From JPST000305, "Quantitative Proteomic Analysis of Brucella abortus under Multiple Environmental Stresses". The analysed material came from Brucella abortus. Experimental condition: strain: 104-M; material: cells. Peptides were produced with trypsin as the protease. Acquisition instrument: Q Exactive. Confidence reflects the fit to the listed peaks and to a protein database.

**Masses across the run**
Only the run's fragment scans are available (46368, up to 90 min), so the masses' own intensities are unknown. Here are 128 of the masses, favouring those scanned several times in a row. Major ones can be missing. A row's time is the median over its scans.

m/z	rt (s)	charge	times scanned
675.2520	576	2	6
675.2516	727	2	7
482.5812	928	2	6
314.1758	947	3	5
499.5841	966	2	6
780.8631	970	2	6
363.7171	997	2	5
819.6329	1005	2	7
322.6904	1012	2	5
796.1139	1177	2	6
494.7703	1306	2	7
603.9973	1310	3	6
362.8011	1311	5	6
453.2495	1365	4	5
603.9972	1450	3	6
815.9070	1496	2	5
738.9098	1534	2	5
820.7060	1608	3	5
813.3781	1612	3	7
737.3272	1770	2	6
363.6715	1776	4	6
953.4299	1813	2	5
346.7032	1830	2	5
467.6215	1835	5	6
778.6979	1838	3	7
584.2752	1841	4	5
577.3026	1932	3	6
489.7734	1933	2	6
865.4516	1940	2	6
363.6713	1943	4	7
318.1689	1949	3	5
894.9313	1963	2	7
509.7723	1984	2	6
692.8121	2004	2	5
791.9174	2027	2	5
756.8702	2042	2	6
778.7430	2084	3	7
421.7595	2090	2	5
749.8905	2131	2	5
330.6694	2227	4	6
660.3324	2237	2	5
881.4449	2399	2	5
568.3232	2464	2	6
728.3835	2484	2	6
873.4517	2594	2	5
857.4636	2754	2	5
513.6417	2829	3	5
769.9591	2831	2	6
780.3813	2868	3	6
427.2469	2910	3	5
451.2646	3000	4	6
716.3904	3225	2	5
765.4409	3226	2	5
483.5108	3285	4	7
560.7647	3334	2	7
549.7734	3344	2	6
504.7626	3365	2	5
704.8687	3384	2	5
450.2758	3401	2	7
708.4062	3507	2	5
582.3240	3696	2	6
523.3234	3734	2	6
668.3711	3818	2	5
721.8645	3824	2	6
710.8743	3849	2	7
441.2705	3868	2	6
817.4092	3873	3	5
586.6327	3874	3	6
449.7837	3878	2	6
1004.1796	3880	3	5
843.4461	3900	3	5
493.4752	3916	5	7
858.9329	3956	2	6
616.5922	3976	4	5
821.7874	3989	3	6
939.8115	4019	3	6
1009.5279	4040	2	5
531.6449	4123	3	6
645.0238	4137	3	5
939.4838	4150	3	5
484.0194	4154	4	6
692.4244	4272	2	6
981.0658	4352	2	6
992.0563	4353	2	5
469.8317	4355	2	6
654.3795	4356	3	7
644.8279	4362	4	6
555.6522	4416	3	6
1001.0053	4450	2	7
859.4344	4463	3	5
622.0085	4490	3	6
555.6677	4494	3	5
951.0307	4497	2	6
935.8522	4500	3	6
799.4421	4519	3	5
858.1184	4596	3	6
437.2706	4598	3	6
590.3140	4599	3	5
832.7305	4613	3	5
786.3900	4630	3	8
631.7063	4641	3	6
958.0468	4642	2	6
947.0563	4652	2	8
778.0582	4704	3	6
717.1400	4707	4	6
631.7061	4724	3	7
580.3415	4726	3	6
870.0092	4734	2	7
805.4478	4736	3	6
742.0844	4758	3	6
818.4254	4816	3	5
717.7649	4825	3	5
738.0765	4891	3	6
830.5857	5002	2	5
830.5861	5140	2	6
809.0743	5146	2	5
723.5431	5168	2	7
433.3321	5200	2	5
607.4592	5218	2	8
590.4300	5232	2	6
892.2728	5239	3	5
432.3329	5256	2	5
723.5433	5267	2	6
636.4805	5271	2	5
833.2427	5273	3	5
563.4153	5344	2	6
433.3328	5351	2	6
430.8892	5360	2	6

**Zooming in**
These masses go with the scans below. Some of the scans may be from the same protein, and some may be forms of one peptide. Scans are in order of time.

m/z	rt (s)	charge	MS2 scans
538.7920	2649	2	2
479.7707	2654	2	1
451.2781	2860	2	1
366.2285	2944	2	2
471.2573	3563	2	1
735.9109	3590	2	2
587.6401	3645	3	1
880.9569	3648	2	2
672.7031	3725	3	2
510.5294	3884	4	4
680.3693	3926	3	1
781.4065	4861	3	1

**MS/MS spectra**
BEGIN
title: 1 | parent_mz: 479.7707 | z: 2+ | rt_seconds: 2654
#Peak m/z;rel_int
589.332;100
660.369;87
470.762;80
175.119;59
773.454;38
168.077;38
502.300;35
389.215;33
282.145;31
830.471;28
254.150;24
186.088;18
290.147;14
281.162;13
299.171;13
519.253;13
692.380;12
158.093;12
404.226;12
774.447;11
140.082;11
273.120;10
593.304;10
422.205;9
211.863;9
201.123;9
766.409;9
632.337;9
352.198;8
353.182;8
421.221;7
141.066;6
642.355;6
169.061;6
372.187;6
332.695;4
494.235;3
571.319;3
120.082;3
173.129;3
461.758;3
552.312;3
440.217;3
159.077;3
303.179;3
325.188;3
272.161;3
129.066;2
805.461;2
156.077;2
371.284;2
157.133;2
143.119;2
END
Fragment matches: int(AS-H2O) = 141.07, a2 = 158.09, int(AS) = 159.08, b2-H2O = 168.08, b2-NH3 = 169.06, int(SL-CO) = 173.13, y1 = 175.12, b2 = 186.09, int(SL) = 201.12, int(LAS-H2O) = 254.15, int(LAS) = 272.16, y2-NH3 = 273.12, b3-H2O = 281.16, b3-NH3 = 282.15, y2 = 290.15, b3 = 299.17, b4-H2O = 352.20, b4-NH3 = 353.18, y3-NH3 = 372.19, y3 = 389.22, b5-NH3 = 440.22, prec-H2O^2 = 470.76, y4 = 502.30, b6-H2O = 552.31, y5-H2O = 571.32, y5 = 589.33, y6-H2O = 642.36, y6 = 660.37, b8-H2O = 766.41, y7 = 773.45, y8 = 830.47
Best match: QGLASLVDR
Reliability: almost certain

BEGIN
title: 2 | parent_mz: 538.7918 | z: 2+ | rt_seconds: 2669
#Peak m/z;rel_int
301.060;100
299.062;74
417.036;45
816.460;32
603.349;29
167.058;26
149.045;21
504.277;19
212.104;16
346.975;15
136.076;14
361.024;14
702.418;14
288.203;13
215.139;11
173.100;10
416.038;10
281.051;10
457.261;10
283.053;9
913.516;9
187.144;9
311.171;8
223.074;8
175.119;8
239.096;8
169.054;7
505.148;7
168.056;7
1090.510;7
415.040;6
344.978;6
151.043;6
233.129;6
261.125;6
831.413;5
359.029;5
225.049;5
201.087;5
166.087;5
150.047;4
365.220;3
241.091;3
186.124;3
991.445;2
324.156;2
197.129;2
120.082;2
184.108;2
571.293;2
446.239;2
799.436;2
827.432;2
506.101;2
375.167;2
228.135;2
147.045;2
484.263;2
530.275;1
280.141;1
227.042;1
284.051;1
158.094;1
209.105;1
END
Fragment matches: imm Y = 136.08, y1-NH3 = 158.09, y1 = 175.12, a2 = 233.13, b2 = 261.13, y2 = 288.20, int(PNV) = 311.17, b3 = 375.17, y8^2 = 457.26, y4 = 504.28, prec-NH3^2 = 530.28, y5 = 603.35, y6 = 702.42, y7-NH3 = 799.44, y7 = 816.46, y8 = 913.52
Best match: YPNVVSEIR
Reliability: almost certain

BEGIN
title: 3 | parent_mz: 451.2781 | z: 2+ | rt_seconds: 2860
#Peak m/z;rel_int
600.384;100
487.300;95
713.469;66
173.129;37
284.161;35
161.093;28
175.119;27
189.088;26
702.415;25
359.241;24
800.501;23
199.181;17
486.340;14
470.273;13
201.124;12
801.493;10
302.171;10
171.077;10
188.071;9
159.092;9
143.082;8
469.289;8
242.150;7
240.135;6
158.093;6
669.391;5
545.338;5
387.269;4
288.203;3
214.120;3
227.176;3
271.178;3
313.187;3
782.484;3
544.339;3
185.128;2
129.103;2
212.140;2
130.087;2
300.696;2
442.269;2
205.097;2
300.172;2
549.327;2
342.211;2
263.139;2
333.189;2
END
Fragment matches: y1-NH3 = 158.09, a2 = 161.09, b2-H2O = 171.08, int(SL-CO) = 173.13, y1 = 175.12, int(AL) = 185.13, b2 = 189.09, int(LI-CO) = 199.18, int(SL) = 201.12, int(LI) = 227.18, int(IQ) = 242.15, y2-NH3 = 271.18, b3-H2O = 284.16, y2 = 288.20, y5^2 = 300.70, b3 = 302.17, int(IQA) = 313.19, y3-NH3 = 342.21, y3 = 359.24, prec-H2O^2 = 442.27, y4-H2O = 469.29, y4-NH3 = 470.27, y4 = 487.30, y5 = 600.38, y6 = 713.47, y7-H2O = 782.48, y7 = 800.50
Best match: TSLIQALR
Reliability: almost certain

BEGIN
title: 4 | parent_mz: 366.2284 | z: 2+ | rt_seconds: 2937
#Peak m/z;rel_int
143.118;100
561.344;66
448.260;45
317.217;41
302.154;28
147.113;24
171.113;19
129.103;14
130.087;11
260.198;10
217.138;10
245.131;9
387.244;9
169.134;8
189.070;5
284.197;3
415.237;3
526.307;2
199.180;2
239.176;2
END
Fragment matches: y1-H2O = 129.10, y1-NH3 = 130.09, a2 = 143.12, y1 = 147.11, b2 = 171.11, int(MG) = 189.07, int(LM-CO) = 217.14, int(LM) = 245.13, y2 = 260.20, b3 = 284.20, int(LMG) = 302.15, y3 = 317.22, a4 = 387.24, b4 = 415.24, y4 = 448.26, y5 = 561.34
Best match: GLLMGLK
Reliability: almost certain

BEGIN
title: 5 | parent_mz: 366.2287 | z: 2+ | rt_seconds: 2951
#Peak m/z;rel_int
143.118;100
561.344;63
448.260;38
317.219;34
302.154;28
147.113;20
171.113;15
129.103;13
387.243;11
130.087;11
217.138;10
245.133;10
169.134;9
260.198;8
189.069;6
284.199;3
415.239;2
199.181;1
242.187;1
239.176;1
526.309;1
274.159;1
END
Same precursor as scan 4 and at about the same time. Shared peaks include that scan's b2, b3, b4, y1, y2, y3, y4 and y5.
Fragment matches: y1-H2O = 129.10, y1-NH3 = 130.09, a2 = 143.12, y1 = 147.11, b2 = 171.11, int(MG) = 189.07, int(LM-CO) = 217.14, y2-H2O = 242.19, int(LM) = 245.13, y2 = 260.20, b3 = 284.20, int(LMG) = 302.15, y3 = 317.22, a4 = 387.24, b4 = 415.24, y4 = 448.26, y5 = 561.34
Best match: GLLMGLK
Reliability: almost certain

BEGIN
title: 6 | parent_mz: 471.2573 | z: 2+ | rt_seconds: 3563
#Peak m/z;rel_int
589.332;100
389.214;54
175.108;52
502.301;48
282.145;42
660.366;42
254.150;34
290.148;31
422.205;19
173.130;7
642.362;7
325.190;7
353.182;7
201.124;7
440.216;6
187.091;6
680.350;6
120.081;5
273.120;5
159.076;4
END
Compared with scan 1, the neutral mass is about 17.03 Da lighter. Recurring here: that scan's y2, y3, y4, y5 and y6. Shifted by that mass: that scan's b3 to 282.15.
Fragment matches: int(AS) = 159.08, int(SL-CO) = 173.13, int(SL) = 201.12, a3 = 254.15, y2-NH3 = 273.12, b3 = 282.15, y2 = 290.15, a4 = 325.19, b4 = 353.18, y3 = 389.21, b5-H2O = 422.21, b5 = 440.22, y4 = 502.30, y5 = 589.33, y6-H2O = 642.36, y6 = 660.37
Best match: [Gln->pyro-Glu]-QGLASLVDR
Reliability: almost certain

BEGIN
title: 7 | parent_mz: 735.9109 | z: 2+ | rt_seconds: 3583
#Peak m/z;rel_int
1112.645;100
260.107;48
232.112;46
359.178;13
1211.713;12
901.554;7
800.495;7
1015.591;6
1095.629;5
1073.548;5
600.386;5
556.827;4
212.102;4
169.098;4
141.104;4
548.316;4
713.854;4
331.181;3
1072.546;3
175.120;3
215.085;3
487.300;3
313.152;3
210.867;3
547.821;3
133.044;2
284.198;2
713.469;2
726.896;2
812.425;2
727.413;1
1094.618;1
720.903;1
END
Against scan 3, this peptide measures about 569.27 Da heavier. The peaks in common include scan 3's y1, y4, y5, y6 and y7.
Fragment matches: a1 = 133.04, y1 = 175.12, int(PN) = 212.10, a2 = 232.11, b2 = 260.11, int(PNT) = 313.15, a3 = 331.18, b3 = 359.18, y4 = 487.30, y10-H2O^2 = 547.82, y10-NH3^2 = 548.32, y10^2 = 556.83, y5 = 600.39, y6 = 713.47, y7 = 800.50, y8 = 901.55, y9 = 1015.59, y10 = 1112.65, y11 = 1211.71
Best match: C[Carbamidomethyl]VVPNTSLIQALR
Reliability: almost certain

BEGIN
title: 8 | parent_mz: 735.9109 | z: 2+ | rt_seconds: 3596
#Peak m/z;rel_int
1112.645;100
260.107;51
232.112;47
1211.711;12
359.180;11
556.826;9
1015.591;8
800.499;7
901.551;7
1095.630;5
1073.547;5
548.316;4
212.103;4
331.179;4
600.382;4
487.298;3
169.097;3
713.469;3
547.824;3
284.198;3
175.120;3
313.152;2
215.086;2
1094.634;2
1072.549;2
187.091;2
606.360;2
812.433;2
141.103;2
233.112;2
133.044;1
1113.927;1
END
The same precursor as scan 7 and at about the same time. The peaks in common include scan 7's y5, y6, y7, y8, y9, y10, y10^2 and y11.
Fragment matches: a1 = 133.04, y1 = 175.12, int(PN) = 212.10, a2 = 232.11, b2 = 260.11, int(PNT) = 313.15, a3 = 331.18, b3 = 359.18, y4 = 487.30, y10-H2O^2 = 547.82, y10-NH3^2 = 548.32, y10^2 = 556.83, y5 = 600.38, y11^2 = 606.36, y6 = 713.47, y7 = 800.50, y8 = 901.55, y9 = 1015.59, y10-H2O = 1094.63, y10-NH3 = 1095.63, y10 = 1112.65, y11 = 1211.71
Best match: C[Carbamidomethyl]VVPNTSLIQALR
Reliability: almost certain

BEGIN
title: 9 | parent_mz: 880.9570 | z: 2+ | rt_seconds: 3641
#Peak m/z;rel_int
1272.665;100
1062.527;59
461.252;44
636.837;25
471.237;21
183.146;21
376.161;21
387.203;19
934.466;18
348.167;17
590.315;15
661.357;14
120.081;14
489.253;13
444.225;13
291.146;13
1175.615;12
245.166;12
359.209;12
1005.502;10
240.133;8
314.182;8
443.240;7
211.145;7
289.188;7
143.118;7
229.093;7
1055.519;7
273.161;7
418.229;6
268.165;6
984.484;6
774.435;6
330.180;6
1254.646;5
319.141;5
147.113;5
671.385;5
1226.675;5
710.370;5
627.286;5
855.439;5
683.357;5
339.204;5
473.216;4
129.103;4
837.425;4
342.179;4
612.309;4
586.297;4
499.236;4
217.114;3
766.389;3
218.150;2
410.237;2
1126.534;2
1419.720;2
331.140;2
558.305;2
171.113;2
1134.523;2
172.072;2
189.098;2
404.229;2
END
Fragment matches: imm F = 120.08, y1-H2O = 129.10, a2 = 143.12, y1 = 147.11, b2 = 171.11, int(GGG) = 172.07, int(PI) = 211.15, y2 = 218.15, int(PIG) = 268.17, y3 = 289.19, a5 = 314.18, int(GGGF) = 319.14, int(PIGA) = 339.20, b5 = 342.18, y4 = 418.23, a6 = 461.25, b6-H2O = 471.24, b6 = 489.25, int(PIGAC[Carbamidomethyl]) = 499.24, a7 = 558.31, b7 = 586.30, y6 = 590.32, y13^2 = 636.84, y7 = 661.36, y14^2 = 710.37, y8 = 774.44, y9 = 934.47, y10 = 1005.50, y11 = 1062.53, y12 = 1175.62, b14-H2O = 1254.65, y14 = 1419.72
Best match: GIGGGFPIGAC[Carbamidomethyl]LATAEAAK
Reliability: almost certain

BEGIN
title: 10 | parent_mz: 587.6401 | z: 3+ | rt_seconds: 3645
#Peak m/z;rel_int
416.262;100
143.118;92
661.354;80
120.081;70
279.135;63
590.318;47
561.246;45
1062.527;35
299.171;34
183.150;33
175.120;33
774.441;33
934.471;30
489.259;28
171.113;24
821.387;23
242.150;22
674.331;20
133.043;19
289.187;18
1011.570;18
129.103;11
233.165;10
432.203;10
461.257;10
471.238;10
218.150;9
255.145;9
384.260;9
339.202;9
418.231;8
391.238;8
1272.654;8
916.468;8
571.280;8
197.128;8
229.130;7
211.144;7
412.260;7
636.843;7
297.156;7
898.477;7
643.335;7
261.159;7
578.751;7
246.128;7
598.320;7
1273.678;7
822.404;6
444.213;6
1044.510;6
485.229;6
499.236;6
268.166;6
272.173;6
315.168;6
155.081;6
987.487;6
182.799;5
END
The same neutral mass as scan 9, at another charge and at about the same time. The peaks in common include scan 9's y3, y4, y6, y7, y8, y9, y11 and y13^2.
Fragment matches: imm F = 120.08, y1-H2O = 129.10, imm C(cam) = 133.04, a2 = 143.12, b2 = 171.11, int(PI-CO) = 183.15, int(PI) = 211.14, y2 = 218.15, int(IGA) = 242.15, int(PIG) = 268.17, y3 = 289.19, int(PIGA) = 339.20, y4 = 418.23, b6-H2O = 471.24, y5 = 489.26, int(PIGAC[Carbamidomethyl]) = 499.24, y6 = 590.32, y13^2 = 636.84, y7-H2O = 643.34, y7 = 661.35, y8 = 774.44, y9-H2O = 916.47, y9 = 934.47, b11 = 987.49, y11-H2O = 1044.51, y11 = 1062.53, b14 = 1272.65
Best match: GIGGGFPIGAC[Carbamidomethyl]LATAEAAK
Reliability: almost certain

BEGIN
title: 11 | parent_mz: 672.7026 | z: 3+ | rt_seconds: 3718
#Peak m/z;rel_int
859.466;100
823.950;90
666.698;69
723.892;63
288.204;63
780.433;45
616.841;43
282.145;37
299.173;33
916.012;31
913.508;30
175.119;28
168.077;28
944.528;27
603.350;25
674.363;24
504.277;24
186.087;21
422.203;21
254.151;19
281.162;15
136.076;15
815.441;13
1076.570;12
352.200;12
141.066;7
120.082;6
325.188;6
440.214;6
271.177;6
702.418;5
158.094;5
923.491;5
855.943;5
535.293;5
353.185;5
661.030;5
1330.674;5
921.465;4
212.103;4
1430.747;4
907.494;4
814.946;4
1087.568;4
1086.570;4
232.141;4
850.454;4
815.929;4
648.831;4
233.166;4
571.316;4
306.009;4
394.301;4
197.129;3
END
Relative to scan 2, the neutral mass is about 939.52 Da heavier. Shared peaks include scan 2's y1, y2, y4, y5, y6 and y8.
Fragment matches: imm Y = 136.08, a2 = 158.09, b2-H2O = 168.08, y1 = 175.12, b2 = 186.09, int(PN) = 212.10, a3 = 271.18, b3-H2O = 281.16, b3-NH3 = 282.15, y2 = 288.20, b3 = 299.17, b4-H2O = 352.20, b4-NH3 = 353.19, b5-NH3 = 440.21, y4 = 504.28, y5 = 603.35, y10^2 = 616.84, b12-H2O^2 = 648.83, prec-H2O^3 = 666.70, y11^2 = 674.36, y6 = 702.42, y12^2 = 723.89, y13^2 = 780.43, y14-H2O^2 = 814.95, y14-NH3^2 = 815.44, y14^2 = 823.95, y15-H2O^2 = 850.45, b16-H2O^2 = 855.94, y15^2 = 859.47, y16-NH3^2 = 907.49, y8 = 913.51, y16^2 = 916.01, b9-NH3 = 923.49, y17^2 = 944.53, y9 = 1076.57, b10-NH3 = 1086.57, b10-NH3+i = 1087.57, y11-NH3 = 1330.67
Best match: QGLASLVDRYPNVVSEIR
Reliability: almost certain

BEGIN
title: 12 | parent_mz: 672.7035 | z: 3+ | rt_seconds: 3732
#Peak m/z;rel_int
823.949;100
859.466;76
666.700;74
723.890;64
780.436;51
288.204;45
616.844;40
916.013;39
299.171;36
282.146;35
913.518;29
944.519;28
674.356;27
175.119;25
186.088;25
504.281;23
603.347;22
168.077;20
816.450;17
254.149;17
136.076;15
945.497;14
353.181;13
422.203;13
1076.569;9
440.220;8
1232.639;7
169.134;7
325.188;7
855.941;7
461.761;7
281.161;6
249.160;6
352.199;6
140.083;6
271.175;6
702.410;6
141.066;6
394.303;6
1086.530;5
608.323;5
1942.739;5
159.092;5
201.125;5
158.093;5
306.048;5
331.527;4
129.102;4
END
Same precursor as scan 11 and at about the same time. Shared peaks include that scan's y10^2, y11^2, y12^2, y13^2, y14^2, y15^2, y16^2 and y17^2.
Fragment matches: imm Y = 136.08, a2 = 158.09, b2-H2O = 168.08, y1 = 175.12, b2 = 186.09, int(SL) = 201.13, a3 = 271.18, b3-H2O = 281.16, b3-NH3 = 282.15, y2 = 288.20, b3 = 299.17, b4-H2O = 352.20, b4-NH3 = 353.18, b5-NH3 = 440.22, b9-H2O^2 = 461.76, y4 = 504.28, y5 = 603.35, y10-NH3^2 = 608.32, y10^2 = 616.84, prec-H2O^3 = 666.70, y11^2 = 674.36, y6 = 702.41, y12^2 = 723.89, y13^2 = 780.44, y7 = 816.45, y14^2 = 823.95, b16-H2O^2 = 855.94, y15^2 = 859.47, y8 = 913.52, y16^2 = 916.01, y17^2 = 944.52, y9 = 1076.57
Best match: QGLASLVDRYPNVVSEIR
Reliability: almost certain

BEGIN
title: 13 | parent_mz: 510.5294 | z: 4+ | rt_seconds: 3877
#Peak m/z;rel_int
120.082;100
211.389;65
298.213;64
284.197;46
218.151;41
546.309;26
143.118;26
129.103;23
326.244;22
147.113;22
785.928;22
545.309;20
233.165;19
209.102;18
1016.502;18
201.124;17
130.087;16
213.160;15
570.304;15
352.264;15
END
Fragment matches: imm F = 120.08, y1-H2O = 129.10, y1-NH3 = 130.09, y1 = 147.11, y2-NH3 = 201.12, y2 = 218.15, a2 = 233.17, y14^2 = 785.93
Best match: LFAHEWAGIRPDIMAIAK
Reliability: about even

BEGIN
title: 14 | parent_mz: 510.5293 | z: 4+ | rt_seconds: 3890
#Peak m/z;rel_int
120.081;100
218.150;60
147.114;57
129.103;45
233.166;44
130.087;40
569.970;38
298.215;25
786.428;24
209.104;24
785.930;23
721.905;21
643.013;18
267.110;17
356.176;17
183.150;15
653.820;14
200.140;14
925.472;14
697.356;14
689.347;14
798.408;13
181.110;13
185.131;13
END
Fragment matches: imm F = 120.08, y1-H2O = 129.10, y1-NH3 = 130.09, y1 = 147.11, int(AH-CO) = 181.11, int(AI) = 185.13, y2-H2O = 200.14, int(AH) = 209.10, y2 = 218.15, a2 = 233.17, int(HE) = 267.11, y15^3 = 569.97, b12^2 = 697.36, y14^2 = 785.93, y14^2+i = 786.43
Best match: LFAHEWAGIRPDIMAIAK
Reliability: highly likely

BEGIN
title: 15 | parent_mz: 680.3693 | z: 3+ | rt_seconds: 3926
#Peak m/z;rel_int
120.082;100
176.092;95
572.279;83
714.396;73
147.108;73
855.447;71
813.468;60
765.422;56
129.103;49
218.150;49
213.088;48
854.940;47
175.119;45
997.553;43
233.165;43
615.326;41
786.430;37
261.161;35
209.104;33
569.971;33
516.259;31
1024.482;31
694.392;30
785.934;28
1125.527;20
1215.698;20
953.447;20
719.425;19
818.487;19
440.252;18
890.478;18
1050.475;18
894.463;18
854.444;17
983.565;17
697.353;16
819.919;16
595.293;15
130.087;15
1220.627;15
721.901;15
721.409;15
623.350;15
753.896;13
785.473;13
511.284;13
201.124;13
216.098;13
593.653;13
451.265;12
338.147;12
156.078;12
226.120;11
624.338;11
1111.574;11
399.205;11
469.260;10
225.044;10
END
The same neutral mass as scan 14, at another charge. The peaks in common include that scan's b12^2, y2, y14^2 and y15^3.
Fragment matches: imm F = 120.08, y1-H2O = 129.10, y1-NH3 = 130.09, y2-NH3 = 201.12, y2 = 218.15, a2 = 233.17, b2 = 261.16, int(AHE) = 338.15, b4 = 469.26, y15^3 = 569.97, y16^3 = 593.65, b12^2 = 697.35, y13^2 = 721.41, b13^2 = 753.90, y14^2 = 785.93, y14^2+i = 786.43, y15^2 = 854.44, b15^2 = 854.94, b15^2+i = 855.45, y9-NH3 = 997.55
Best match: LFAHEWAGIRPDIMAIAK
Reliability: highly likely

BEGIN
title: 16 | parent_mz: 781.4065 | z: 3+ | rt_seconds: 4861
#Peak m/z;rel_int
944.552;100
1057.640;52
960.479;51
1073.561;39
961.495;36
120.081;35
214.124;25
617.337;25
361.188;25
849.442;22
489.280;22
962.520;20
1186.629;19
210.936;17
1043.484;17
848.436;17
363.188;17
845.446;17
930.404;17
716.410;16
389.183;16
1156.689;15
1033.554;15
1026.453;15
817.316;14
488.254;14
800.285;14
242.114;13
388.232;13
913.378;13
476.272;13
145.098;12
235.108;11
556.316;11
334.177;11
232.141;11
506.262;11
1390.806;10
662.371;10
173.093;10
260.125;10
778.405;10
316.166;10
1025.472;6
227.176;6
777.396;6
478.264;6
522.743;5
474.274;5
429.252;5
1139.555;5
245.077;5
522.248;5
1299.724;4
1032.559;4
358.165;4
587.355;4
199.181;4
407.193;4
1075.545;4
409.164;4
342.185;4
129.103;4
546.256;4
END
Fragment matches: y2 = 232.14, y4 = 388.23, y5 = 489.28, y6 = 617.34, y7 = 716.41, b7-NH3 = 800.29, b7 = 817.32, y8 = 845.45, b8-NH3 = 913.38, b8 = 930.40, y9 = 960.48, y18-NH3^2 = 962.52, b9-H2O = 1025.47, b9-NH3 = 1026.45, b9 = 1043.48, y10 = 1073.56, b10-NH3 = 1139.56, y11 = 1186.63, y12 = 1299.72
Best match: QIC[Carbamidomethyl]DENGLLLLLDEVQTGVGR
Reliability: almost certain
Likely co-fragmented peptide: TASFVLPMLTLLEK (2+, m/z 781.95): b2 = 173.09, b3 = 260.13, b4 = 407.19, b5 = 506.26, y8 = 944.55, y9 = 1057.64, y12 = 1390.81

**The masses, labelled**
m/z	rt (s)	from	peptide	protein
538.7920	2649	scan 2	YPNVVSEIR	argD
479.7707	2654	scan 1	QGLASLVDR	argD
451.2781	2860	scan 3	TSLIQALR	argD
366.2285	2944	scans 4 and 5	GLLMGLK	argD
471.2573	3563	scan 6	[Gln->pyro-Glu]-QGLASLVDR	argD
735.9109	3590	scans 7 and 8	C[Carbamidomethyl]VVPNTSLIQALR	argD
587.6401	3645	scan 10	GIGGGFPIGAC[Carbamidomethyl]LATAEAAK	argD
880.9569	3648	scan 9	GIGGGFPIGAC[Carbamidomethyl]LATAEAAK	argD
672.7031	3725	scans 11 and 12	QGLASLVDRYPNVVSEIR	argD
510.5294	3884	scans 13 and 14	LFAHEWAGIRPDIMAIAK	argD
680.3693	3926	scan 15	LFAHEWAGIRPDIMAIAK	argD
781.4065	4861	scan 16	QIC[Carbamidomethyl]DENGLLLLLDEVQTGVGR	argD

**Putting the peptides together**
- Scans 1, 2, 3, 4, 5, 6, 7, 8, 9, 10, 11, 12, 14, 15 and 16: 9 peptides of Acetylornithine aminotransferase (argD, Q57F57). These scans cover residues 207-227, 231-267, 313-330 and 333-352 of its 403 residues. Scan 13 may belong here too.